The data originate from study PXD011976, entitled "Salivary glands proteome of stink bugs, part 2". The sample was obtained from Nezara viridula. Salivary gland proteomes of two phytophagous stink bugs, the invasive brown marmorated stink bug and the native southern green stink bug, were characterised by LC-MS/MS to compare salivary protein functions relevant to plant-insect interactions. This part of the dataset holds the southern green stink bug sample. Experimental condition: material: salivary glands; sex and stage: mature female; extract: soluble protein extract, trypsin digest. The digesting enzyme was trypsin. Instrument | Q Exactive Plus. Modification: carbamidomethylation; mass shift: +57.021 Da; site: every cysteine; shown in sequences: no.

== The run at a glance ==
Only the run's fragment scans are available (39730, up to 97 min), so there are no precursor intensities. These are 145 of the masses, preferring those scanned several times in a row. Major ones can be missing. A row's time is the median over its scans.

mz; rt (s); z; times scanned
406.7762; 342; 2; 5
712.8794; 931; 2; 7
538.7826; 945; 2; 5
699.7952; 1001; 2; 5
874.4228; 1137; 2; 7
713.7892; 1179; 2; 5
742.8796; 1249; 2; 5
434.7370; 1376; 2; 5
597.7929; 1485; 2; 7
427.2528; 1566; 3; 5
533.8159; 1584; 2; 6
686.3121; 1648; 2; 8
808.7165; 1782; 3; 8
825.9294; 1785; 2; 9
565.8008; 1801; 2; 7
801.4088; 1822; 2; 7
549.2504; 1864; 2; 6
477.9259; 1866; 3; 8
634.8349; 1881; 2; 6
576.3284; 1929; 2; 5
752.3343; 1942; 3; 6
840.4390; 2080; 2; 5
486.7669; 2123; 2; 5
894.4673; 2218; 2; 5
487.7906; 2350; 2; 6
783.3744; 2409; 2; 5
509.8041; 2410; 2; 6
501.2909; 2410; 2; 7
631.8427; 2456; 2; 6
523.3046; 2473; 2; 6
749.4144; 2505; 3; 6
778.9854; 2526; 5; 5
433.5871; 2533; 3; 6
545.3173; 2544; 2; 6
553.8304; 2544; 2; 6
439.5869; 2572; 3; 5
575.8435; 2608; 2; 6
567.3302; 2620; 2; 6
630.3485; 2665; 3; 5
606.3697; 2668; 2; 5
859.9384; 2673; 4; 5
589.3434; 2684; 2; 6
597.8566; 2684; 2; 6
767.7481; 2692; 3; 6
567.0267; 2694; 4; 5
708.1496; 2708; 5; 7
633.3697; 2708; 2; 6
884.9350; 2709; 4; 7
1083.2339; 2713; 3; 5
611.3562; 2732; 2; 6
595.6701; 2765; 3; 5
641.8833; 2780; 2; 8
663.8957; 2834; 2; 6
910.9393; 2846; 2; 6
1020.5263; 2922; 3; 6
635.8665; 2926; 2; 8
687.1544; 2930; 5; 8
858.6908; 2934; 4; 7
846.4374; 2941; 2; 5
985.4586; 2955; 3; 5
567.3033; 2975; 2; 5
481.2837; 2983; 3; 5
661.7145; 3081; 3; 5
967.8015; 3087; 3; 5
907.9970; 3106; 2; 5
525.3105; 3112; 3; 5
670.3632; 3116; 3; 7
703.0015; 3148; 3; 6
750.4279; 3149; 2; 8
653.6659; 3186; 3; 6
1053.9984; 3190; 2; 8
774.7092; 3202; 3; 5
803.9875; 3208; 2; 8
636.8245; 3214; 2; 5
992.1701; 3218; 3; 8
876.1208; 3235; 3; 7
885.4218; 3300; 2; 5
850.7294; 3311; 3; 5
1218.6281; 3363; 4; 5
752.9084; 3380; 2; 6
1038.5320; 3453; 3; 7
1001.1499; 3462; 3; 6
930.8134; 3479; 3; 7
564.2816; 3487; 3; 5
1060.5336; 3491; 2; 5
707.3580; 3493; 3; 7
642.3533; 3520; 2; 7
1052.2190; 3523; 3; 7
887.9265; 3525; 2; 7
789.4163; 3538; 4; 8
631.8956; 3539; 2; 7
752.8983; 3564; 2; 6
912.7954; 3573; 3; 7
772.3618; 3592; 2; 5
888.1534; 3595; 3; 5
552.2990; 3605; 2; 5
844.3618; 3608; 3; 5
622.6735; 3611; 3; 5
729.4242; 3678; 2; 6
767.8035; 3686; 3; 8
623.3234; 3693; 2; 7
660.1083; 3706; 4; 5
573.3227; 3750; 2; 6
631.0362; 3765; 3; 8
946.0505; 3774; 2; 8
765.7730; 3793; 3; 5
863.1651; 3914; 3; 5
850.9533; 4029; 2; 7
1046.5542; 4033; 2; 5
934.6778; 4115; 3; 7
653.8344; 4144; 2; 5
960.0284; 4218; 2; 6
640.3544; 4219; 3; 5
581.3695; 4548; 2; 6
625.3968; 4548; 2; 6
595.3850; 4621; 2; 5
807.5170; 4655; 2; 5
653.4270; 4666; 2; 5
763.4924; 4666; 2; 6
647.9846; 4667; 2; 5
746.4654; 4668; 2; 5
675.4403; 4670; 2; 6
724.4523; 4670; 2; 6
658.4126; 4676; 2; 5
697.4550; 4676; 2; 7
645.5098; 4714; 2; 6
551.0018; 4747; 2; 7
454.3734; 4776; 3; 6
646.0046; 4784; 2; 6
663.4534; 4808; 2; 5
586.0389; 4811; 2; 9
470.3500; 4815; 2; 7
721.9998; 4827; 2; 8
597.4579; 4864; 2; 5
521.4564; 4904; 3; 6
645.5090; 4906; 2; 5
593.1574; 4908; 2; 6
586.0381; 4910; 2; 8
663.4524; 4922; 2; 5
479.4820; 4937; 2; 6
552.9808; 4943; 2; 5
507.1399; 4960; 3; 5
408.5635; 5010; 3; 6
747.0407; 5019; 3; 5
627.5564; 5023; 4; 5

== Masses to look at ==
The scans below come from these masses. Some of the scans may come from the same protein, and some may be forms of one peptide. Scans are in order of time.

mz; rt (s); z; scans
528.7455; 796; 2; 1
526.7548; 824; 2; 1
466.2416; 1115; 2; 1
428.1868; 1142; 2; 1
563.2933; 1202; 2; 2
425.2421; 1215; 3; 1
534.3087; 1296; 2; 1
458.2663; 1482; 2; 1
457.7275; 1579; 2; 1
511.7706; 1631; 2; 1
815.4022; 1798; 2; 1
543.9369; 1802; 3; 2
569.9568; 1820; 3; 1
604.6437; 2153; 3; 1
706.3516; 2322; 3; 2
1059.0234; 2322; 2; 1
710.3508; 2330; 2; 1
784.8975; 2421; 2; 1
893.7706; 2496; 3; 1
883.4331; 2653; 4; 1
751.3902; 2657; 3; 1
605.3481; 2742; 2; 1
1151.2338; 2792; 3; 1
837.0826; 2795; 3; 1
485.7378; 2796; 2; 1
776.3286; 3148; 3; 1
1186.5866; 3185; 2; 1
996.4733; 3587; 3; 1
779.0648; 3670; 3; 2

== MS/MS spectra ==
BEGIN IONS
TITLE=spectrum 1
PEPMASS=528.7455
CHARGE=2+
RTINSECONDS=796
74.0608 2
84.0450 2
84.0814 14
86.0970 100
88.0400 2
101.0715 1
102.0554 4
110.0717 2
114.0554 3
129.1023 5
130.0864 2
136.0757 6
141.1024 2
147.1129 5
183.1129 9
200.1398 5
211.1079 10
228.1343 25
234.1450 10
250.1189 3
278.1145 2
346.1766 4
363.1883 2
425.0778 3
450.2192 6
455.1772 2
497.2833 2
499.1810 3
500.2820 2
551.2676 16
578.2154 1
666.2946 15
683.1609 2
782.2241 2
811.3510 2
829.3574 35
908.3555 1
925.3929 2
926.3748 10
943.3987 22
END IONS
Marked peaks:
| m/z | ion |
|---|---|
| 147.1129 | y(1) +K |
| 234.1450 | y(2) +S |
| 363.1883 | y(3) +E |
| 450.2192 | y(4) +S |
| 551.2676 | y(5) +T |
| 666.2946 | y(6) +D |
| 829.3574 | y(7) +Y |
| 943.3987 | y(8) +N |
| 228.1343 | b(2) +IN |
| 129.1023 | y(1)-H2O |
| 130.0864 | y(1)-NH3 |
| 811.3510 | y(7)-H2O |
| 925.3929 | y(8)-H2O |
| 926.3748 | y(8)-NH3 |
| 211.1079 | b(2)-NH3 |
| 200.1398 | a(2) |
| 250.1189 | int(NY-CO) |
| 278.1145 | int(NY) |
| 74.0608 | immonium T |
| 84.0450 | immonium E-H2O |
| 84.0814 | immonium K-NH3 |
| 86.0970 | immonium L/I |
| 88.0400 | immonium D |
| 102.0554 | immonium E |
| 136.0757 | immonium Y |
Putative peptide: INYDTSESK, very strong, 99%

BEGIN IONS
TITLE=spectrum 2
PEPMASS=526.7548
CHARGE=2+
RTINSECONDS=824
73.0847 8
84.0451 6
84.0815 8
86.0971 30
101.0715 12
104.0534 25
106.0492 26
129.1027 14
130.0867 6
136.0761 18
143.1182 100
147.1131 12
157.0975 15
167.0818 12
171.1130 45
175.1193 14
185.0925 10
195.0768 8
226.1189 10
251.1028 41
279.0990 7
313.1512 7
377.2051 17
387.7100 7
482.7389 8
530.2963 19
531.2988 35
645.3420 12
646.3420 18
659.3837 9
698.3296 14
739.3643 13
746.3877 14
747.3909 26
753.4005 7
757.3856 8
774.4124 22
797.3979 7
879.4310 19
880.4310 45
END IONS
Marked peaks:
| m/z | ion |
|---|---|
| 175.1193 | y(1) +R |
| 659.3837 | y(5) |
| 774.4124 | y(6) +D |
| 387.7100 | y(6)++ |
| 279.0990 | b(2) +DY |
| 757.3856 | y(6)-NH3 |
| 251.1028 | a(2) |
| 84.0451 | immonium E-H2O |
| 84.0815 | immonium K-NH3 |
| 86.0971 | immonium L/I |
| 136.0761 | immonium Y |
Putative peptide: DYDNEIKR, strong, 90%

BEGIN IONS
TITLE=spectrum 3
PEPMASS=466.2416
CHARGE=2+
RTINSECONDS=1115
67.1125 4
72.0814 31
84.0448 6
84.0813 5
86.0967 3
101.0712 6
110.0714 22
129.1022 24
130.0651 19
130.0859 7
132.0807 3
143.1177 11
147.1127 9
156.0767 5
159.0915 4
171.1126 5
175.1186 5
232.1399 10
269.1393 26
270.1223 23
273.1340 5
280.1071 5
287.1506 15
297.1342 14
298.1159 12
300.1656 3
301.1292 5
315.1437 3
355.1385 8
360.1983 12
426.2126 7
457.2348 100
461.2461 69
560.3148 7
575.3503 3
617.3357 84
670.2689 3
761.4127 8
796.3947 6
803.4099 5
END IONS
Marked peaks:
| m/z | ion |
|---|---|
| 175.1186 | y(1) +R |
| 232.1399 | y(2) +G |
| 360.1983 | y(3) +Q |
| 461.2461 | y(4) +T |
| 560.3148 | y(5) +V |
| 617.3357 | y(6) +G |
| 803.4099 | y(7) +W |
| 315.1437 | b(2) +QW |
| 300.1656 | y(6)-H2O++ |
| 297.1342 | b(2)-H2O |
| 298.1159 | b(2)-NH3 |
| 355.1385 | b(3)-NH3 |
| 101.0712 | a(1) |
| 287.1506 | a(2) |
| 457.2348 | precursor-H2O++ |
| 72.0814 | immonium V |
| 84.0448 | immonium Q-NH3 |
| 159.0915 | immonium W |
Putative peptide: QWGVTQGR, very strong, 99%

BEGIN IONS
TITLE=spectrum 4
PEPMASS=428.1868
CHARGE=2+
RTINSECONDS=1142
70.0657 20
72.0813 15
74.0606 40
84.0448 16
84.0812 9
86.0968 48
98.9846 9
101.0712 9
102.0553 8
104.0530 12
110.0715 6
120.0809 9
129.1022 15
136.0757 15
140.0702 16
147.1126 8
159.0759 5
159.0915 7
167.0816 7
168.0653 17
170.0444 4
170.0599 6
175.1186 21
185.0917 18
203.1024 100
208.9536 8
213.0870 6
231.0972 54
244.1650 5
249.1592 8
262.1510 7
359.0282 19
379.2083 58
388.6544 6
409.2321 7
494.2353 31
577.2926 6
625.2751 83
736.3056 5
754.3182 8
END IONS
Marked peaks:
| m/z | ion |
|---|---|
| 175.1186 | y(1) +R |
| 379.2083 | y(3) +GF |
| 494.2353 | y(4) +D |
| 625.2751 | y(5) +M |
| 754.3182 | y(6) +E |
| 231.0972 | b(2) +TE |
| 736.3056 | y(6)-H2O |
| 213.0870 | b(2)-H2O |
| 74.0606 | a(1) |
| 203.1024 | a(2) |
| 84.0448 | immonium E-H2O |
| 102.0553 | immonium E |
| 104.0530 | immonium M |
| 120.0809 | immonium F |
Putative peptide: TEMDGFR, very strong, 99%

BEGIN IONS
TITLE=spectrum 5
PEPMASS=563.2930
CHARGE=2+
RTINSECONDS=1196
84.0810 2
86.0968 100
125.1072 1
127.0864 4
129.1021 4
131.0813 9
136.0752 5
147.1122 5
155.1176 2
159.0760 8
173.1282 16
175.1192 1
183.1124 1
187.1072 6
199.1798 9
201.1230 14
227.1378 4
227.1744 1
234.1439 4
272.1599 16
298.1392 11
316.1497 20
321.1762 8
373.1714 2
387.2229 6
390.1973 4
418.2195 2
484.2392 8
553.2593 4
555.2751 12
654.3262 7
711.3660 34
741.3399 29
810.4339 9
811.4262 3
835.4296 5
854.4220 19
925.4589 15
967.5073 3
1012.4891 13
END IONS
Marked peaks:
| m/z | ion |
|---|---|
| 147.1122 | y(1) +K |
| 234.1439 | y(2) +S |
| 321.1762 | y(3) +S |
| 484.2392 | y(4) +Y |
| 555.2751 | y(5) +A |
| 711.3660 | y(7) +GV |
| 810.4339 | y(8) +V |
| 925.4589 | y(9) +D |
| 1012.4891 | y(10) +S |
| 201.1230 | b(2) +LS |
| 316.1497 | b(3) +D |
| 129.1021 | y(1)-H2O |
| 183.1124 | b(2)-H2O |
| 298.1392 | b(3)-H2O |
| 173.1282 | a(2) |
| 84.0810 | immonium K-NH3 |
| 86.0968 | immonium L/I |
| 136.0752 | immonium Y |
Putative peptide: LSDVGVAYSSK, very strong, 99%
Apparently also in the isolation window: SAIISTYNEK/2 at m/z 563.29, with b(2) 159.0760, b(3) 272.1599, y(3) 390.1973, y(4) 553.2593, y(6) 741.3399, y(7) 854.4220, y(8) 967.5073

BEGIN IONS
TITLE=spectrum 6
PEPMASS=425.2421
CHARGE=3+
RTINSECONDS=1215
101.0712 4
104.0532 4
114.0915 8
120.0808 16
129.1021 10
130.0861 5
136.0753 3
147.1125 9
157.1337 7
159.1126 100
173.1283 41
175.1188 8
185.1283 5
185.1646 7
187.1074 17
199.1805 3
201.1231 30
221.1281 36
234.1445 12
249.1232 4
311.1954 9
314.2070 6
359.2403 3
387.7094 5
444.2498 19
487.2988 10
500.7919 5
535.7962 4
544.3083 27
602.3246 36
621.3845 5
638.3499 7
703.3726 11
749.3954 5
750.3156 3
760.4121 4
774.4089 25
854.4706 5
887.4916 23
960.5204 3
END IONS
Marked peaks:
| m/z | ion |
|---|---|
| 147.1125 | y(1) +K |
| 234.1445 | y(2) +S |
| 703.3726 | y(6) |
| 774.4089 | y(7) +A |
| 387.7094 | y(7)++ |
| 887.4916 | y(8) +L |
| 444.2498 | y(8)++ |
| 500.7919 | y(9)++ +L |
| 544.3083 | y(10)++ +S |
| 187.1074 | b(2) +SV |
| 129.1021 | y(1)-H2O |
| 130.0861 | y(1)-NH3 |
| 535.7962 | y(10)-NH3++ |
| 159.1126 | a(2) |
| 157.1337 | int(LA-CO) |
| 173.1283 | int(SL-CO) |
| 185.1283 | int(LA) |
| 201.1231 | int(SL) |
| 314.2070 | int(SLL) |
Putative peptide: SVSLLASRPESK, very strong, 99%

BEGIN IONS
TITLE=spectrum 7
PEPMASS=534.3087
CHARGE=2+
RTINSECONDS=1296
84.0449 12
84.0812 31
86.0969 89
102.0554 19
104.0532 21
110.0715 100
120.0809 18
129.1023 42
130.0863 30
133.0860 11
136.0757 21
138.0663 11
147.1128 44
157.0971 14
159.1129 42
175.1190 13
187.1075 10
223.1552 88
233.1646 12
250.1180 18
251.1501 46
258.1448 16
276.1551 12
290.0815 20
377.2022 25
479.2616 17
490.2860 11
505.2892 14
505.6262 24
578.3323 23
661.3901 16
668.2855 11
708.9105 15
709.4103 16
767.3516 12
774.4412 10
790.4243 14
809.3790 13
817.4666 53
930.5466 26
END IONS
Marked peaks:
| m/z | ion |
|---|---|
| 147.1128 | y(1) +K |
| 276.1551 | y(2) +E |
| 377.2022 | y(3) +T |
| 490.2860 | y(4) +L |
| 817.4666 | y(7) +EVV |
| 930.5466 | y(8) +I |
| 251.1501 | b(2) +HI |
| 479.2616 | b(4) +EV |
| 578.3323 | b(5) +V |
| 129.1023 | y(1)-H2O |
| 130.0863 | y(1)-NH3 |
| 258.1448 | y(2)-H2O |
| 223.1552 | a(2) |
| 84.0449 | immonium E-H2O |
| 84.0812 | immonium K-NH3 |
| 86.0969 | immonium L/I |
| 102.0554 | immonium E |
| 110.0715 | immonium H |
Putative peptide: HIEVVLTEK, very strong, 99%

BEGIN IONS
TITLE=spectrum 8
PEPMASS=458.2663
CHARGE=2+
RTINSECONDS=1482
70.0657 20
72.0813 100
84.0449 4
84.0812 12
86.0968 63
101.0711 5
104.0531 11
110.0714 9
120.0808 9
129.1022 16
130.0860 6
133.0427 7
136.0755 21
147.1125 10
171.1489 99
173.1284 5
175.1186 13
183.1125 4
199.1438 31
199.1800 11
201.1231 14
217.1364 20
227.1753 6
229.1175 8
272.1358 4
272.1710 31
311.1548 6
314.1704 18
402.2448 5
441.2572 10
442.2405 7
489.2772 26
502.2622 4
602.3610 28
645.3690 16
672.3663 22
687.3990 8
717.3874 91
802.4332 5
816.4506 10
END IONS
Marked peaks:
| m/z | ion |
|---|---|
| 175.1186 | y(1) +R |
| 402.2448 | y(3) +LN |
| 489.2772 | y(4) +S |
| 602.3610 | y(5) +I |
| 717.3874 | y(6) +D |
| 816.4506 | y(7) +V |
| 199.1438 | b(2) +VV |
| 314.1704 | b(3) +D |
| 272.1358 | y(2)-NH3 |
| 171.1489 | a(2) |
| 173.1284 | int(IS-CO) |
| 183.1125 | int(IS-H2O) |
| 201.1231 | int(IS) |
| 229.1175 | int(DI) |
| 72.0813 | immonium V |
| 86.0968 | immonium L/I |
Putative peptide: VVDISLNR, very strong, 99%

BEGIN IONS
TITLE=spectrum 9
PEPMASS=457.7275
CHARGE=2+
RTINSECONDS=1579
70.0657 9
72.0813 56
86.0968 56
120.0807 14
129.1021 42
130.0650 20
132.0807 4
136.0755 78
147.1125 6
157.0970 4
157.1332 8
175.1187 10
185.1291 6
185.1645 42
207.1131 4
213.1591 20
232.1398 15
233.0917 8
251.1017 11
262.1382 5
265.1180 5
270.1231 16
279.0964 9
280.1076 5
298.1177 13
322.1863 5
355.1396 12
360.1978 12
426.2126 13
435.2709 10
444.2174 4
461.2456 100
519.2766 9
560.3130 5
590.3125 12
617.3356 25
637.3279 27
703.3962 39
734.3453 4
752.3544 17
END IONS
Against scan 3, this peptide measures about 17.03 Da lighter. The peaks in common include scan 3's y(1), y(2), y(3), y(4), y(5) and y(6). Moved by the same mass: that scan's b(2) to 298.1177.
Marked peaks:
| m/z | ion |
|---|---|
| 175.1187 | y(1) +R |
| 232.1398 | y(2) +G |
| 360.1978 | y(3) +Q |
| 461.2456 | y(4) +T |
| 560.3130 | y(5) +V |
| 617.3356 | y(6) +G |
| 298.1177 | b(2) +[Gln->pyro-Glu]-QW |
| 355.1396 | b(3) +G |
| 444.2174 | y(4)-NH3 |
| 280.1076 | b(2)-H2O |
| 270.1231 | a(2) |
| 72.0813 | immonium V |
Putative peptide: [Gln->pyro-Glu]-QWGVTQGR, very strong, 99%

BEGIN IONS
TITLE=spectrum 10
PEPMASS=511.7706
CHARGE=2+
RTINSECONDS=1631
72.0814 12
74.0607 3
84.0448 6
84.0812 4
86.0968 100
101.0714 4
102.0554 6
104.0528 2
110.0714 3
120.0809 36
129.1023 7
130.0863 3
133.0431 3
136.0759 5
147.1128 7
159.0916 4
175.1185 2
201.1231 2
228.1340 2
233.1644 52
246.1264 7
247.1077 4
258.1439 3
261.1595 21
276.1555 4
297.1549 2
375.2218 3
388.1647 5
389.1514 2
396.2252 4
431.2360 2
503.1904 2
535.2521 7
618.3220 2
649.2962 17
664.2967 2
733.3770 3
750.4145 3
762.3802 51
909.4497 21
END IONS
Marked peaks:
| m/z | ion |
|---|---|
| 147.1128 | y(1) +K |
| 276.1555 | y(2) +E |
| 375.2218 | y(3) +V |
| 535.2521 | y(4) +C |
| 649.2962 | y(5) +N |
| 762.3802 | y(6) +L |
| 909.4497 | y(7) +F |
| 261.1595 | b(2) +IF |
| 129.1023 | y(1)-H2O |
| 130.0863 | y(1)-NH3 |
| 258.1439 | y(2)-H2O |
| 233.1644 | a(2) |
| 228.1340 | int(LN) |
| 388.1647 | int(LNC) |
| 389.1514 | int(CVE) |
| 503.1904 | int(NCVE) |
| 72.0814 | immonium V |
| 84.0448 | immonium E-H2O |
| 84.0812 | immonium K-NH3 |
| 86.0968 | immonium L/I |
| 102.0554 | immonium E |
| 120.0809 | immonium F |
| 133.0431 | immonium C(cam) |
Putative peptide: IFLNCVEK, very strong, 99%

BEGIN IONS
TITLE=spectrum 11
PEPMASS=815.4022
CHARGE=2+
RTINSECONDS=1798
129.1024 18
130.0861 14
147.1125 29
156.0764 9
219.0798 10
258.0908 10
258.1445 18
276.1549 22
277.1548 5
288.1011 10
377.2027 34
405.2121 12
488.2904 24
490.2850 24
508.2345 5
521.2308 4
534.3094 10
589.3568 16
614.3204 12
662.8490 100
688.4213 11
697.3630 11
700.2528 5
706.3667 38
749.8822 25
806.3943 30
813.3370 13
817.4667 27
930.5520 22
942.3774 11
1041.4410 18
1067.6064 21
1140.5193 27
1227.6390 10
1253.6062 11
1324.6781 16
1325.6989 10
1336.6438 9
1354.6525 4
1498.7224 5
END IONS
Relative to scan 7, the neutral mass is about 562.19 Da heavier. The peaks in common include that scan's y(1), y(2), y(3), y(4), y(7) and y(8). Moved by the same mass: scan 7's b(2) to 813.3370 (b(7) here), b(4) to 1041.4410 (b(9) here), b(5) to 1140.5193 (b(10) here).
Marked peaks:
| m/z | ion |
|---|---|
| 147.1125 | y(1) +K |
| 276.1549 | y(2) +E |
| 377.2027 | y(3) +T |
| 490.2850 | y(4) +L |
| 589.3568 | y(5) +V |
| 688.4213 | y(6) +V |
| 817.4667 | y(7) +E |
| 930.5520 | y(8) +I |
| 1067.6064 | y(9) +H |
| 534.3094 | y(9)++ |
| 1227.6390 | y(10) +C |
| 614.3204 | y(10)++ |
| 1324.6781 | y(11) +P |
| 662.8490 | y(11)++ |
| 706.3667 | y(12)++ +S |
| 749.8822 | y(13)++ +S |
| 219.0798 | b(2) +MS |
| 700.2528 | b(6) |
| 813.3370 | b(7) +I |
| 942.3774 | b(8) +E |
| 1041.4410 | b(9) +V |
| 521.2308 | b(9)++ |
| 1140.5193 | b(10) +V |
| 1253.6062 | b(11) +L |
| 1354.6525 | b(12) +T |
| 129.1024 | y(1)-H2O |
| 130.0861 | y(1)-NH3 |
| 258.1445 | y(2)-H2O |
| 697.3630 | y(12)-H2O++ |
| 288.1011 | b(3)-H2O |
| 1336.6438 | b(12)-H2O |
| 806.3943 | precursor-H2O++ |
| 258.0908 | int(PC) |
| 508.2345 | int(PCHI) |
Putative peptide: MSSPCHIEVVLTEK, very strong, 99%

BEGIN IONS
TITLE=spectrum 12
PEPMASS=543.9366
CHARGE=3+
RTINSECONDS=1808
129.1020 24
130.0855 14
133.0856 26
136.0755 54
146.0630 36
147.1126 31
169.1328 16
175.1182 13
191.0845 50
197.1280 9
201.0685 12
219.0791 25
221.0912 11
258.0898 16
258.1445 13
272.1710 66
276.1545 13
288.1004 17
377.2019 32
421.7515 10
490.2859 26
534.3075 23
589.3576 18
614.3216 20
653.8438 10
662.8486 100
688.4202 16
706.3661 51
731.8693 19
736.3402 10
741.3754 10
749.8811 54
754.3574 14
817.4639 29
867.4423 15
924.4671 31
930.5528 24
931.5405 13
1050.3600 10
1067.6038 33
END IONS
Same neutral mass as scan 11, at another charge and at about the same time. Shared peaks include that scan's y(7), y(8), y(9), y(9)++, y(10)++, y(11)++, y(12)++ and y(13)++.
Marked peaks:
| m/z | ion |
|---|---|
| 147.1126 | y(1) +K |
| 276.1545 | y(2) +E |
| 377.2019 | y(3) +T |
| 490.2859 | y(4) +L |
| 589.3576 | y(5) +V |
| 688.4202 | y(6) +V |
| 817.4639 | y(7) +E |
| 930.5528 | y(8) +I |
| 1067.6038 | y(9) +H |
| 534.3075 | y(9)++ |
| 614.3216 | y(10)++ +C |
| 662.8486 | y(11)++ +P |
| 706.3661 | y(12)++ +S |
| 749.8811 | y(13)++ +S |
| 219.0791 | b(2) +MS |
| 129.1020 | y(1)-H2O |
| 130.0855 | y(1)-NH3 |
| 258.1445 | y(2)-H2O |
| 653.8438 | y(11)-H2O++ |
| 201.0685 | b(2)-H2O |
| 288.1004 | b(3)-H2O |
| 191.0845 | a(2) |
| 258.0898 | int(PC) |
| 736.3402 | int(PCHIEV) |
Putative peptide: MSSPCHIEVVLTEK, very strong, 99%

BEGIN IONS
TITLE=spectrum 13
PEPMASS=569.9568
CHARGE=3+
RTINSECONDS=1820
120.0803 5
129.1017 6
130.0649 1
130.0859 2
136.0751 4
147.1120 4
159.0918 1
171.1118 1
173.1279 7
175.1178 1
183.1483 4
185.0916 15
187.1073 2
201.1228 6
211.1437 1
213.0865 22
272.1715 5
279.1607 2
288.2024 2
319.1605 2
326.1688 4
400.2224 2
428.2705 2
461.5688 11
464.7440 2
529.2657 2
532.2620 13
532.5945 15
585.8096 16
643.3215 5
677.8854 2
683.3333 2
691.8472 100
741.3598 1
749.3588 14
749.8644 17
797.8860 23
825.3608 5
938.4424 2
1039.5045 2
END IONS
Marked peaks:
| m/z | ion |
|---|---|
| 175.1178 | y(1) +R |
| 272.1715 | y(2) +P |
| 428.2705 | y(3) +R |
| 279.1607 | y(4)++ +E |
| 400.2224 | y(6)++ +IE |
| 464.7440 | y(7)++ +E |
| 529.2657 | y(8)++ +E |
| 585.8096 | y(9)++ +I |
| 643.3215 | y(10)++ +D |
| 691.8472 | y(11)++ +P |
| 461.5688 | y(11)+++ |
| 749.3588 | y(12)++ +D |
| 797.8860 | y(13)++ +P |
| 532.2620 | y(13)+++ |
| 211.1437 | b(2) +IP |
| 326.1688 | b(3) +D |
| 1039.5045 | y(8)-H2O |
| 683.3333 | y(11)-NH3++ |
| 183.1483 | a(2) |
| 185.0916 | int(PD-CO) |
| 213.0865 | int(PD) |
| 532.5945 | y(13)+++ M+1 |
| 749.8644 | y(12)++ M+1 |
Putative peptide: IPDPDIEEIEERPR, very strong, 99%

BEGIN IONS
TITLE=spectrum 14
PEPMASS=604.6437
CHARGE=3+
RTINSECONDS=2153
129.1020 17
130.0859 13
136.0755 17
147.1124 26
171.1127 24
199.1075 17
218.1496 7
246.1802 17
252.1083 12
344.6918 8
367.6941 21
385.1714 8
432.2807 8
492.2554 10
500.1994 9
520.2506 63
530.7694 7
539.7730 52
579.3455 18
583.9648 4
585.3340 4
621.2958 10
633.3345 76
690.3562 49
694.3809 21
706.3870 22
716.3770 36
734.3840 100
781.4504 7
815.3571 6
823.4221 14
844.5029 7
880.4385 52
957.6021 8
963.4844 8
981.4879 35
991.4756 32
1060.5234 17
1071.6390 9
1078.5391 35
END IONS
Marked peaks:
| m/z | ion |
|---|---|
| 147.1124 | y(1) +K |
| 246.1802 | y(2) +V |
| 432.2807 | y(4) +SV |
| 579.3455 | y(5) +F |
| 694.3809 | y(6) +D |
| 823.4221 | y(7) +E |
| 880.4385 | y(8) +G |
| 981.4879 | y(9) +T |
| 1078.5391 | y(10) +P |
| 539.7730 | y(10)++ |
| 520.2506 | b(4) |
| 633.3345 | b(5) +I |
| 734.3840 | b(6) +T |
| 367.6941 | b(6)++ |
| 129.1020 | y(1)-H2O |
| 130.0859 | y(1)-NH3 |
| 963.4844 | y(9)-H2O |
| 1060.5234 | y(10)-H2O |
| 530.7694 | y(10)-H2O++ |
| 716.3770 | b(6)-H2O |
| 492.2554 | a(4) |
| 706.3870 | a(6) |
| 171.1127 | int(TP-CO) |
| 199.1075 | int(TP) |
| 385.1714 | int(PTGE) |
| 500.1994 | int(PTGED) |
Putative peptide: SRFEITPTGEDFSVVK, very strong, 99%

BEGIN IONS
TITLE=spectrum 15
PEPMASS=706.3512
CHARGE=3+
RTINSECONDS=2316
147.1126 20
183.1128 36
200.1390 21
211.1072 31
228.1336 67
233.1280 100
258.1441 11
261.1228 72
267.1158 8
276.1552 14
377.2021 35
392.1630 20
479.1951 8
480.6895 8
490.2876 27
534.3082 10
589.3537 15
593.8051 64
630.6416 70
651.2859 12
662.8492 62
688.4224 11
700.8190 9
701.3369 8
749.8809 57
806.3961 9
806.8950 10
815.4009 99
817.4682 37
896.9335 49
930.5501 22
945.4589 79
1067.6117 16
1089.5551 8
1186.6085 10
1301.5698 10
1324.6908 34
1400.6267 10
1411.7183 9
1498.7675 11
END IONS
Compared with scan 11, the neutral mass is about 487.24 Da heavier. The peaks in common include scan 11's y(6), y(7), y(8), y(9), y(9)++, y(11), y(11)++ and y(13)++.
Marked peaks:
| m/z | ion |
|---|---|
| 147.1126 | y(1) +K |
| 276.1552 | y(2) +E |
| 377.2021 | y(3) +T |
| 490.2876 | y(4) +L |
| 589.3537 | y(5) +V |
| 688.4224 | y(6) +V |
| 817.4682 | y(7) +E |
| 930.5501 | y(8) +I |
| 1067.6117 | y(9) +H |
| 534.3082 | y(9)++ |
| 1324.6908 | y(11) +PC |
| 662.8492 | y(11)++ |
| 1411.7183 | y(12) +S |
| 1498.7675 | y(13) +S |
| 749.8809 | y(13)++ |
| 815.4009 | y(14)++ +M |
| 896.9335 | y(15)++ +Y |
| 945.4589 | y(16)++ +P |
| 630.6416 | y(16)+++ |
| 228.1336 | b(2) +IN |
| 258.1441 | y(2)-H2O |
| 806.3961 | y(14)-H2O++ |
| 806.8950 | y(14)-NH3++ |
| 211.1072 | b(2)-NH3 |
| 200.1390 | a(2) |
| 233.1280 | int(PY-CO) |
| 261.1228 | int(PY) |
| 392.1630 | int(PYM) |
| 479.1951 | int(PYMS) |
Putative peptide: INPYMSSPCHIEVVLTEK, very strong, 99%

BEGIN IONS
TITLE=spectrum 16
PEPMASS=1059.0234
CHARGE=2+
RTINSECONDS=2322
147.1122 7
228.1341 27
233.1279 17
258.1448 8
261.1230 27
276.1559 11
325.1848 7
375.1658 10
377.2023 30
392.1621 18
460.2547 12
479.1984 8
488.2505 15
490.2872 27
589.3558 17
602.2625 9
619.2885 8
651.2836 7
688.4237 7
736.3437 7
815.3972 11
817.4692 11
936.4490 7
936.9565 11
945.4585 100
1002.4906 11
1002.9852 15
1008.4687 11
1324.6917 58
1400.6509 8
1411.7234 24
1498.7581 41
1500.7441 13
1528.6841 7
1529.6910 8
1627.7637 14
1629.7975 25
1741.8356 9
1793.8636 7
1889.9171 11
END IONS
Same neutral mass as scan 15, in a different charge state and at about the same time. Shared peaks include that scan's y(5), y(6), y(7), y(11), y(12), y(13), y(14)++ and y(16)++.
Marked peaks:
| m/z | ion |
|---|---|
| 147.1122 | y(1) +K |
| 276.1559 | y(2) +E |
| 377.2023 | y(3) +T |
| 490.2872 | y(4) +L |
| 589.3558 | y(5) +V |
| 688.4237 | y(6) +V |
| 817.4692 | y(7) +E |
| 1324.6917 | y(11) |
| 1411.7234 | y(12) +S |
| 1498.7581 | y(13) +S |
| 1629.7975 | y(14) +M |
| 815.3972 | y(14)++ |
| 1889.9171 | y(16) +PY |
| 945.4585 | y(16)++ |
| 1002.4906 | y(17)++ +N |
| 228.1341 | b(2) +IN |
| 325.1848 | b(3) +P |
| 488.2505 | b(4) +Y |
| 619.2885 | b(5) +M |
| 1528.6841 | b(13) |
| 1627.7637 | b(14) +V |
| 258.1448 | y(2)-H2O |
| 936.4490 | y(16)-H2O++ |
| 936.9565 | y(16)-NH3++ |
| 602.2625 | b(5)-NH3 |
| 460.2547 | a(4) |
| 233.1279 | int(PY-CO) |
| 261.1230 | int(PY) |
| 375.1658 | int(NPY) |
| 392.1621 | int(PYM) |
| 479.1984 | int(PYMS) |
| 736.3437 | int(PCHIEV) |
| 1002.9852 | y(17)++ M+1 |
| 1529.6910 | b(13) M+1 |
Putative peptide: INPYMSSPCHIEVVLTEK, very strong, 99%

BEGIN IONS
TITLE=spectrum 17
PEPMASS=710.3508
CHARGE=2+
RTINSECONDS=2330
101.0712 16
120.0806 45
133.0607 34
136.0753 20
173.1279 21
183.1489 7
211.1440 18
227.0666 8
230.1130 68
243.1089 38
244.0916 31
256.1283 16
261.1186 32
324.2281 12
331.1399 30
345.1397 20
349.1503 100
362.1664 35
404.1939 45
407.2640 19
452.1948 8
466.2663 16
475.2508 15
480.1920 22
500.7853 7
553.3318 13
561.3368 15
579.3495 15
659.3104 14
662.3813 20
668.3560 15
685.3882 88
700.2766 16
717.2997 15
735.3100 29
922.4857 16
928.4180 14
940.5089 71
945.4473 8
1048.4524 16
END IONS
Marked peaks:
| m/z | ion |
|---|---|
| 133.0607 | y(1) +N |
| 261.1186 | y(2) +Q |
| 362.1664 | y(3) +T |
| 475.2508 | y(4) +L |
| 685.3882 | y(6) +PL |
| 940.5089 | y(9) +PGT |
| 349.1503 | b(3) +FSN |
| 480.1920 | b(4) +M |
| 735.3100 | b(7) +PGT |
| 945.4473 | b(9) +PL |
| 243.1089 | y(2)-H2O |
| 244.0916 | y(2)-NH3 |
| 345.1397 | y(3)-NH3 |
| 668.3560 | y(6)-NH3 |
| 331.1399 | b(3)-H2O |
| 717.2997 | b(7)-H2O |
| 928.4180 | b(9)-NH3 |
| 452.1948 | a(4) |
| 183.1489 | int(PL-CO) |
| 211.1440 | int(PL) |
| 230.1130 | int(TQ) |
| 256.1283 | int(PGT) |
| 324.2281 | int(PLL) |
| 466.2663 | int(PGTPL) |
| 553.3318 | int(PLLTQ) |
| 579.3495 | int(PGTPLL) |
| 101.0712 | immonium Q |
| 120.0806 | immonium F |
Putative peptide: FSNMPGTPLLTQN, very strong, 99%

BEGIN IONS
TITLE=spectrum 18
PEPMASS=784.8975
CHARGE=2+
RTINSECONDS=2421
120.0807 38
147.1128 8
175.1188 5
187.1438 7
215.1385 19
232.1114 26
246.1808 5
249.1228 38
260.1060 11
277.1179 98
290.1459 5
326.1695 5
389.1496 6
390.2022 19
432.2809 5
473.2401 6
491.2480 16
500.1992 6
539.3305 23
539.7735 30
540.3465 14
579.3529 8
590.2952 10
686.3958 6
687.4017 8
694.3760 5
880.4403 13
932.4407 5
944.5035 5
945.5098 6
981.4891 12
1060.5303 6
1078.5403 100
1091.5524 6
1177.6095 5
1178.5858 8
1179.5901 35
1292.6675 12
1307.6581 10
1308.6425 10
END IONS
Compared with scan 14, this peptide measures about 243.13 Da lighter. Shared peaks include scan 14's y(2), y(4), y(5), y(6), y(8), y(9), y(10) and y(10)++. Shifted by that mass: that scan's b(4) to 277.1179 (b(2) here), b(5) to 390.2022 (b(3) here), b(6) to 491.2480 (b(4) here).
Marked peaks:
| m/z | ion |
|---|---|
| 147.1128 | y(1) +K |
| 246.1808 | y(2) +V |
| 432.2809 | y(4) +SV |
| 579.3529 | y(5) +F |
| 694.3760 | y(6) +D |
| 880.4403 | y(8) +GE |
| 981.4891 | y(9) +T |
| 1078.5403 | y(10) +P |
| 539.7735 | y(10)++ |
| 1179.5901 | y(11) +T |
| 590.2952 | y(11)++ |
| 1292.6675 | y(12) +I |
| 277.1179 | b(2) +FE |
| 390.2022 | b(3) +I |
| 491.2480 | b(4) +T |
| 1060.5303 | y(10)-H2O |
| 473.2401 | b(4)-H2O |
| 249.1228 | a(2) |
| 187.1438 | int(IT-CO) |
| 215.1385 | int(IT) |
| 500.1992 | int(PTGED) |
| 120.0807 | immonium F |
Putative peptide: FEITPTGEDFSVVK, very strong, 99%

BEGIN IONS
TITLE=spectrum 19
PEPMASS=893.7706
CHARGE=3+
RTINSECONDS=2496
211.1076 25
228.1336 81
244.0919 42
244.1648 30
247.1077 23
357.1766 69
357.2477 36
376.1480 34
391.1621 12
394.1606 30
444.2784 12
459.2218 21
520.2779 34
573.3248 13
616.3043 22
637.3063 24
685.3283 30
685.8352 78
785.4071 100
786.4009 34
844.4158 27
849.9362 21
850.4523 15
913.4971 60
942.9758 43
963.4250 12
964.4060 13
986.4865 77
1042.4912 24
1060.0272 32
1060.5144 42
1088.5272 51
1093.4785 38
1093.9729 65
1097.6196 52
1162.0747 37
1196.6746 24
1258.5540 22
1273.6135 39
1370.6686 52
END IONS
Marked peaks:
| m/z | ion |
|---|---|
| 357.2477 | y(3) +PIK |
| 444.2784 | y(4) +S |
| 573.3248 | y(5) +E |
| 785.4071 | y(7) +PD |
| 913.4971 | y(8) +K |
| 1097.6196 | y(10) +AI |
| 1196.6746 | y(11) +V |
| 849.9362 | y(15)++ |
| 942.9758 | y(17)++ +GE |
| 986.4865 | y(18)++ +S |
| 1060.0272 | y(19)++ +F |
| 1088.5272 | y(20)++ +G |
| 1162.0747 | y(21)++ +F |
| 228.1336 | b(2) +IN |
| 357.1766 | b(3) +E |
| 211.1076 | b(2)-NH3 |
| 963.4250 | b(9)-H2O |
| 964.4060 | b(9)-NH3 |
| 244.0919 | int(NE) |
| 391.1621 | int(NEF) |
Putative peptide: INEFGFSGEMENQVAIKPDESPIK, very strong, 99%

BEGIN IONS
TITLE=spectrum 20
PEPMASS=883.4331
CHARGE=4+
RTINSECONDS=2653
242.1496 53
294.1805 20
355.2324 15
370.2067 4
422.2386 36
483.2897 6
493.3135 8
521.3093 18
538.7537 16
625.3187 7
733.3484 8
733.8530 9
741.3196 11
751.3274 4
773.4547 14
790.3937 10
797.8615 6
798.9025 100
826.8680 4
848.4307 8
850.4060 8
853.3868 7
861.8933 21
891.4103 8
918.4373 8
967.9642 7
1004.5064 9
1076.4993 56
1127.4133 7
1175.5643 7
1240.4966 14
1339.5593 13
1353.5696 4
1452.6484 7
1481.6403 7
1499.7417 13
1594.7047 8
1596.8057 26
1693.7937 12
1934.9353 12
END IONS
Marked peaks:
| m/z | ion |
|---|---|
| 751.3274 | y(6) |
| 850.4060 | y(7) +V |
| 1076.4993 | y(9) +PE |
| 538.7537 | y(9)++ |
| 1175.5643 | y(10) +V |
| 1499.7417 | y(13) +PVQ |
| 1596.8057 | y(14) +P |
| 798.9025 | y(14)++ |
| 848.4307 | y(15)++ +V |
| 242.1496 | b(2) +LQ |
| 355.2324 | b(3) +L |
| 483.2897 | b(4) +Q |
| 861.8933 | b(15)++ |
| 918.4373 | b(16)++ +I |
| 1934.9353 | b(17) +V |
| 967.9642 | b(17)++ |
| 790.3937 | y(14)-NH3++ |
| 853.3868 | b(15)-NH3++ |
| 294.1805 | int(VPP) |
| 370.2067 | int(QLQ) |
| 422.2386 | int(PPVQ) |
| 521.3093 | int(PPVQV) |
Putative peptide: LQLQLGETEDHEEEAIVPPVQVPEVHEHSEL, strong, 90%

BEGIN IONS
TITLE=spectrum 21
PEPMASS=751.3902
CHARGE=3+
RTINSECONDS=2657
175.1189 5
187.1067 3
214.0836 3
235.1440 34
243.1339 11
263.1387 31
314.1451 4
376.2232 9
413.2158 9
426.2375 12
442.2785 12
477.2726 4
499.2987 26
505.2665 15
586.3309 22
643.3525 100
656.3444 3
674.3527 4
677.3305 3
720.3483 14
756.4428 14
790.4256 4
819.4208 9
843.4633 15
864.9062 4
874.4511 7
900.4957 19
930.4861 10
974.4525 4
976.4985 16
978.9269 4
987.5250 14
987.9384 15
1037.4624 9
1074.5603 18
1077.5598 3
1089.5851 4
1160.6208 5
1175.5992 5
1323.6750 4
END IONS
Marked peaks:
| m/z | ion |
|---|---|
| 175.1189 | y(1) +R |
| 442.2785 | y(4) +PVA |
| 499.2987 | y(5) +G |
| 586.3309 | y(6) +S |
| 643.3525 | y(7) +G |
| 756.4428 | y(8) +L |
| 843.4633 | y(9) +S |
| 900.4957 | y(10) +G |
| 987.5250 | y(11) +S |
| 1074.5603 | y(12) +S |
| 1175.5992 | y(13) +T |
| 874.4511 | y(18)++ |
| 263.1387 | b(2) +YV |
| 376.2232 | b(3) +L |
| 505.2665 | b(4) +E |
| 930.4861 | b(8) |
| 1077.5598 | b(9) +F |
| 235.1440 | a(2) |
| 477.2726 | a(4) |
| 243.1339 | int(LE) |
| 426.2375 | int(PSLQ) |
| 674.3527 | int(PSLQFT) |
Putative peptide: YVLEPSLQFTSSGSLGSGPVAR, very strong, 99%
Apparently also in the isolation window: VNQAIWLLCTGAR/2 at m/z 751.40, with b(4) 413.2158, y(7) 790.4256, y(8) 976.4985, y(9) 1089.5851, y(10) 1160.6208

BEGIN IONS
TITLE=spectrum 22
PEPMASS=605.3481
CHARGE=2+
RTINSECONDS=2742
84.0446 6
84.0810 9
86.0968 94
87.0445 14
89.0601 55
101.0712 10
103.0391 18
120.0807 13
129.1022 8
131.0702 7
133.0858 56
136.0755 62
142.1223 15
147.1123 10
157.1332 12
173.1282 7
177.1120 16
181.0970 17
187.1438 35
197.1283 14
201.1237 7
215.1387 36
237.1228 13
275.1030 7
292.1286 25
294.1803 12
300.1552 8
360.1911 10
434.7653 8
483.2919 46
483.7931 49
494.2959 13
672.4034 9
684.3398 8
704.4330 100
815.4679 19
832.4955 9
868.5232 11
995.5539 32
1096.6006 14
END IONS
Marked peaks:
| m/z | ion |
|---|---|
| 147.1123 | y(1) +K |
| 294.1803 | y(2) +F |
| 494.2959 | y(4) +SL |
| 704.4330 | y(6) +PL |
| 832.4955 | y(7) +Q |
| 995.5539 | y(8) +Y |
| 1096.6006 | y(9) +T |
| 215.1387 | b(2) +IT |
| 129.1022 | y(1)-H2O |
| 815.4679 | y(7)-NH3 |
| 197.1283 | b(2)-H2O |
| 360.1911 | b(3)-H2O |
| 187.1438 | a(2) |
| 173.1282 | int(LS-CO) |
| 201.1237 | int(LS) |
| 292.1286 | int(YQ) |
| 84.0446 | immonium Q-NH3 |
| 84.0810 | immonium K-NH3 |
| 86.0968 | immonium L/I |
| 101.0712 | immonium Q |
| 120.0807 | immonium F |
| 136.0755 | immonium Y |
Putative peptide: ITYQPLSLFK, very strong, 99%

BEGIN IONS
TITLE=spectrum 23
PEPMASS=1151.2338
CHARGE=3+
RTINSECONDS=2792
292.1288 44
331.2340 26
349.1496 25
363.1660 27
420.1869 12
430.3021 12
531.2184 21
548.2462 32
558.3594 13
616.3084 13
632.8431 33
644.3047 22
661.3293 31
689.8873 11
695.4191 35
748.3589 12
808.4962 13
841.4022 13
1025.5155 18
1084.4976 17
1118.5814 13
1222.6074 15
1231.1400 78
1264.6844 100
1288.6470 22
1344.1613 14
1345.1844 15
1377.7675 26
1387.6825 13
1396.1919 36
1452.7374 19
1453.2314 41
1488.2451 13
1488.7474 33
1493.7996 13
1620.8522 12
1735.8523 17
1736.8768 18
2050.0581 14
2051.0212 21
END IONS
Marked peaks:
| m/z | ion |
|---|---|
| 331.2340 | y(3) +AIK |
| 430.3021 | y(4) +V |
| 558.3594 | y(5) +Q |
| 695.4191 | y(6) +H |
| 808.4962 | y(7) +I |
| 1264.6844 | y(11) |
| 632.8431 | y(11)++ |
| 1377.7675 | y(12) +L |
| 1620.8522 | y(14) +QD |
| 2050.0581 | y(18) |
| 1025.5155 | y(18)++ |
| 1231.1400 | y(22)++ |
| 1288.6470 | y(23)++ +D |
| 1396.1919 | y(25)++ +SQ |
| 1452.7374 | y(26)++ +L |
| 1488.2451 | y(27)++ +A |
| 349.1496 | b(3) +GQY |
| 548.2462 | b(5) +QA |
| 661.3293 | b(6) +L |
| 748.3589 | b(7) +S |
| 1222.6074 | y(22)-NH3++ |
| 1344.1613 | y(24)-NH3++ |
| 1387.6825 | y(25)-NH3++ |
| 531.2184 | b(5)-NH3 |
| 644.3047 | b(6)-NH3 |
| 292.1288 | int(QY) |
| 363.1660 | int(YQA) |
| 420.1869 | int(QYQ) |
| 1453.2314 | y(26)++ M+1 |
| 1488.7474 | y(27)++ M+1 |
Putative peptide: GQYQALSQDPNSLSNLDQDLPNNMIHQVAIK, very strong, 99%

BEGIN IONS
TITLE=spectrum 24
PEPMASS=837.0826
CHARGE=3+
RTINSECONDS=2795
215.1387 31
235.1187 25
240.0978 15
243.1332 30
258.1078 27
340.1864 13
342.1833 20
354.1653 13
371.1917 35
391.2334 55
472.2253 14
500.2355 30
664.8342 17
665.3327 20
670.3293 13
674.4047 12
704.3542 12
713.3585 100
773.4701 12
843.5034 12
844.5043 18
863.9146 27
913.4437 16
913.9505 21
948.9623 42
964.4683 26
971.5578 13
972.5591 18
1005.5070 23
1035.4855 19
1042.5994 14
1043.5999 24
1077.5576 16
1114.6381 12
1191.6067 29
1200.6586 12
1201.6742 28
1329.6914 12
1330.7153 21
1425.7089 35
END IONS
Marked peaks:
| m/z | ion |
|---|---|
| 391.2334 | y(3) +PFK |
| 964.4683 | y(9) |
| 1077.5576 | y(10) +I |
| 1191.6067 | y(11) +N |
| 664.8342 | y(12)++ +H |
| 1425.7089 | y(13) +P |
| 713.3585 | y(13)++ |
| 863.9146 | y(15)++ +WD |
| 913.4437 | y(16)++ +V |
| 948.9623 | y(17)++ +A |
| 1005.5070 | y(18)++ +I |
| 243.1332 | b(2) +LE |
| 371.1917 | b(3) +Q |
| 500.2355 | b(4) +E |
| 704.3542 | y(13)-H2O++ |
| 354.1653 | b(3)-NH3 |
| 215.1387 | a(2) |
| 235.1187 | int(PH) |
| 240.0978 | int(EQ-H2O) |
| 258.1078 | int(EQ) |
| 665.3327 | y(12)++ M+1 |
| 913.9505 | y(16)++ M+1 |
Putative peptide: LEQEIAVWDPHNIANATTDPFK, very strong, 99%

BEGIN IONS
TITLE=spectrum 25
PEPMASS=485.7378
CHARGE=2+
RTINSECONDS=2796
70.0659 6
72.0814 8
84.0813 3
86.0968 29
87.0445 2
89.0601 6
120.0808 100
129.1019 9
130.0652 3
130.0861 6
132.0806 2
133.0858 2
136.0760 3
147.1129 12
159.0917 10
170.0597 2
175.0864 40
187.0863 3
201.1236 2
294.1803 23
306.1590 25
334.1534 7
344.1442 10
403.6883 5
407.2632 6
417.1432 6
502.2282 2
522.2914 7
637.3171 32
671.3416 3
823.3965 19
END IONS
Marked peaks:
| m/z | ion |
|---|---|
| 147.1129 | y(1) +K |
| 294.1803 | y(2) +F |
| 407.2632 | y(3) +I |
| 522.2914 | y(4) +D |
| 637.3171 | y(5) +D |
| 823.3965 | y(6) +W |
| 334.1534 | b(2) +FW |
| 129.1019 | y(1)-H2O |
| 130.0861 | y(1)-NH3 |
| 403.6883 | y(6)-NH3++ |
| 306.1590 | a(2) |
| 344.1442 | int(DDI) |
| 84.0813 | immonium K-NH3 |
| 86.0968 | immonium L/I |
| 120.0808 | immonium F |
| 159.0917 | immonium W |
Putative peptide: FWDDIFK, very strong, 99%

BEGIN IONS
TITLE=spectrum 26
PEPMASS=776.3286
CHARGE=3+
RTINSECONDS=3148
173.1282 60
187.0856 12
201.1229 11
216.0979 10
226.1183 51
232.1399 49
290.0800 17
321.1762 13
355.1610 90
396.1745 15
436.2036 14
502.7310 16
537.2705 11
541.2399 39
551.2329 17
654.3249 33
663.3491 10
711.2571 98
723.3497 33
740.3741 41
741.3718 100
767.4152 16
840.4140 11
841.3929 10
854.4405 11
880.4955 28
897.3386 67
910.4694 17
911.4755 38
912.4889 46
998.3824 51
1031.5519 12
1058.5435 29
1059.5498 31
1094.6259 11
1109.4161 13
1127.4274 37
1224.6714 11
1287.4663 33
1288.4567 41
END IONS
Marked peaks:
| m/z | ion |
|---|---|
| 321.1762 | y(3) +SSK |
| 436.2036 | y(4) +D |
| 551.2329 | y(5) +D |
| 711.2571 | y(6) +C |
| 897.3386 | y(7) +W |
| 998.3824 | y(8) +T |
| 1127.4274 | y(9) +E |
| 1287.4663 | y(10) +C |
| 201.1229 | b(2) +SL |
| 854.4405 | b(7) |
| 1109.4161 | y(9)-H2O |
| 537.2705 | b(5)-H2O |
| 723.3497 | b(6)-H2O |
| 173.1282 | a(2) |
| 355.1610 | int(PQE) |
| 541.2399 | int(PQEW) |
| 654.3249 | int(PQEWL) |
Putative peptide: SLPQEWLWCETWCDDSSK, very strong, 99%

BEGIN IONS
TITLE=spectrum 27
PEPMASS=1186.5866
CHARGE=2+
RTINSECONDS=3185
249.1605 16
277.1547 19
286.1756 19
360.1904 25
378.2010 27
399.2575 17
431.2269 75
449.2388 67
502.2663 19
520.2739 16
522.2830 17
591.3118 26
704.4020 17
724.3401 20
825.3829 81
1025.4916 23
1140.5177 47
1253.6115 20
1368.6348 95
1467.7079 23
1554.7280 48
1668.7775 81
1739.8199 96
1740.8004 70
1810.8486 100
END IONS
Marked peaks:
| m/z | ion |
|---|---|
| 522.2830 | y(4) |
| 724.3401 | y(6) +SD |
| 825.3829 | y(7) +T |
| 1025.4916 | y(9) +TV |
| 1140.5177 | y(10) +D |
| 1253.6115 | y(11) +L |
| 1368.6348 | y(12) +D |
| 1467.7079 | y(13) +V |
| 1554.7280 | y(14) +S |
| 1668.7775 | y(15) +N |
| 1739.8199 | y(16) +A |
| 1810.8486 | y(17) +A |
| 277.1547 | b(2) +IY |
| 378.2010 | b(3) +T |
| 449.2388 | b(4) +A |
| 704.4020 | b(7) +IAA |
| 360.1904 | b(3)-H2O |
| 431.2269 | b(4)-H2O |
| 249.1605 | a(2) |
| 286.1756 | int(TAI) |
Putative peptide: IYTAIAANSVDLDTVTSDMLMK, very strong, 99%

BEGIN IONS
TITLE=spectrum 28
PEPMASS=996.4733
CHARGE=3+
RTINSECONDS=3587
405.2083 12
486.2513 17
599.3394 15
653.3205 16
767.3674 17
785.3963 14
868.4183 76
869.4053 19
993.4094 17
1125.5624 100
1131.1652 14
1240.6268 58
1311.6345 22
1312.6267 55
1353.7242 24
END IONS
Marked peaks:
| m/z | ion |
|---|---|
| 405.2083 | y(5) |
| 653.3205 | y(7) +TF |
| 767.3674 | y(8) +N |
| 868.4183 | y(9) +T |
| 1125.5624 | y(12) +GSI |
| 1311.6345 | y(13) +W |
| 486.2513 | b(5) |
| 599.3394 | b(6) +L |
| 785.3963 | b(8) +GE |
| 1312.6267 | y(13) M+1 |
Putative peptide: SGIDLLGEDTEEQSSLWGSITNTFGGGSK selected as M+2, strong, 90%

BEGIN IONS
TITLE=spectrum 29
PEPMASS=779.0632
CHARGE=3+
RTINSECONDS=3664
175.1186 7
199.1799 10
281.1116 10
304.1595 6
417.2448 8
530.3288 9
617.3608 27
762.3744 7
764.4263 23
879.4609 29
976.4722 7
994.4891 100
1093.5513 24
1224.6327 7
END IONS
Marked peaks:
| m/z | ion |
|---|---|
| 175.1186 | y(1) +R |
| 304.1595 | y(2) +E |
| 417.2448 | y(3) +L |
| 530.3288 | y(4) +L |
| 617.3608 | y(5) +S |
| 764.4263 | y(6) +F |
| 879.4609 | y(7) +D |
| 994.4891 | y(8) +D |
| 1093.5513 | y(9) +V |
| 976.4722 | y(8)-H2O |
| 1224.6327 | b(12)-H2O |
| 199.1799 | a(2) |
Putative peptide: LIGPLQAGEDFTVDDFSLLER, strong, 90%

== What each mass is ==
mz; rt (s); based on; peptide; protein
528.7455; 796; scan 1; INYDTSESK; U1 small nuclear ribonucleoprotein 70 kDa (A0A9P0EGF9)
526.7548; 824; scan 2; DYDNEIKR; UDP-glucose:glycoprotein glucosyltransferase (A0A9P0HBH6)
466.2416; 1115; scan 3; QWGVTQGR; Large ribosomal subunit protein uL22 (A0A9P0MUT2)
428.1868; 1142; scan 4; TEMDGFR; UDP-glucose:glycoprotein glucosyltransferase (A0A9P0HBH6)
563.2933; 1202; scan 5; LSDVGVAYSSK; Cleft lip and palate associated transmembrane protein (A0A9P0HSV3)
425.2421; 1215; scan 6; SVSLLASRPESK; UDP-glucose:glycoprotein glucosyltransferase (A0A9P0HBH6)
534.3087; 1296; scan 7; HIEVVLTEK; Large ribosomal subunit protein uL22 (A0A9P0MUT2)
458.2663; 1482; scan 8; VVDISLNR; Cleft lip and palate associated transmembrane protein (A0A9P0HSV3)
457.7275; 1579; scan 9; [Gln->pyro-Glu]-QWGVTQGR; Large ribosomal subunit protein uL22 (A0A9P0MUT2)
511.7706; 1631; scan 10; IFLNCVEK; UDP-glucose:glycoprotein glucosyltransferase (A0A9P0HBH6)
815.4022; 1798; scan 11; MSSPCHIEVVLTEK; Large ribosomal subunit protein uL22 (A0A9P0MUT2)
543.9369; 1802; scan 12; MSSPCHIEVVLTEK; Large ribosomal subunit protein uL22 (A0A9P0MUT2)
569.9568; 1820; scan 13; IPDPDIEEIEERPR; U1 small nuclear ribonucleoprotein 70 kDa (A0A9P0EGF9)
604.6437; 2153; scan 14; SRFEITPTGEDFSVVK; UDP-glucose:glycoprotein glucosyltransferase (A0A9P0HBH6)
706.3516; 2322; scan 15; INPYMSSPCHIEVVLTEK; Large ribosomal subunit protein uL22 (A0A9P0MUT2)
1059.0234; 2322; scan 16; INPYMSSPCHIEVVLTEK; Large ribosomal subunit protein uL22 (A0A9P0MUT2)
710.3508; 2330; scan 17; FSNMPGTPLLTQN; UDP-glucose:glycoprotein glucosyltransferase (A0A9P0HBH6)
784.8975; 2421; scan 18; FEITPTGEDFSVVK; UDP-glucose:glycoprotein glucosyltransferase (A0A9P0HBH6)
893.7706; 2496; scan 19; INEFGFSGEMENQVAIKPDESPIK; Cleft lip and palate associated transmembrane protein (A0A9P0HSV3)
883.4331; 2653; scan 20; LQLQLGETEDHEEEAIVPPVQVPEVHEHSEL; UDP-glucose:glycoprotein glucosyltransferase (A0A9P0HBH6)
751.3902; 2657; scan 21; YVLEPSLQFTSSGSLGSGPVAR; UDP-glucose:glycoprotein glucosyltransferase (A0A9P0HBH6)
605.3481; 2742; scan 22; ITYQPLSLFK; Cleft lip and palate associated transmembrane protein (A0A9P0HSV3)
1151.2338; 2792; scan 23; GQYQALSQDPNSLSNLDQDLPNNMIHQVAIK; UDP-glucose:glycoprotein glucosyltransferase (A0A9P0HBH6)
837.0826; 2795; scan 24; LEQEIAVWDPHNIANATTDPFK; U1 small nuclear ribonucleoprotein 70 kDa (A0A9P0EGF9)
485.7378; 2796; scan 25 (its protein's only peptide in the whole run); FWDDIFK; Carboxylesterase type B domain-containing protein (A0A9P0E8M7) (rests on one peptide)
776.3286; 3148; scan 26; SLPQEWLWCETWCDDSSK; UDP-glucose:glycoprotein glucosyltransferase (A0A9P0HBH6)
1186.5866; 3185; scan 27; IYTAIAANSVDLDTVTSDMLMK; UDP-glucose:glycoprotein glucosyltransferase (A0A9P0HBH6)
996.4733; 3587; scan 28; SGIDLLGEDTEEQSSLWGSITNTFGGGSK selected as M+2; UDP-glucose:glycoprotein glucosyltransferase (A0A9P0HBH6)
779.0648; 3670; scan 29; LIGPLQAGEDFTVDDFSLLER; UDP-glucose:glycoprotein glucosyltransferase (A0A9P0HBH6)

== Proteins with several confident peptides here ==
- Scans 1, 13 and 24: 3 peptides of U1 small nuclear ribonucleoprotein 70 kDa (NEZAVI_LOCUS5188, A0A9P0EGF9). These scans cover residues 81-102, 109-117 and 267-280 of its 419 residues.
- Scans 2, 4, 6, 10, 14, 17, 18, 20, 21, 23, 26, 27, 28 and 29: 14 peptides of UDP-glucose:glycoprotein glucosyltransferase (NEZAVI_LOCUS8455, A0A9P0HBH6). These scans cover residues 842-862, 872-921, 964-971, 983-1017, 1162-1190, 1335-1341, 1381-1429 and 1460-1498 of its 1498 residues.
- Scans 3, 7, 9, 11, 12, 15 and 16: 4 peptides of Large ribosomal subunit protein uL22 (NEZAVI_LOCUS15564, A0A9P0MUT2). These scans cover residues 75-82 and 136-153 of its 185 residues.
- Scans 5, 8, 19 and 22: 4 peptides of Cleft lip and palate associated transmembrane protein (NEZAVI_LOCUS14866, A0A9P0HSV3). These scans cover residues 176-186, 295-304, 426-433 and 584-607 of its 615 residues.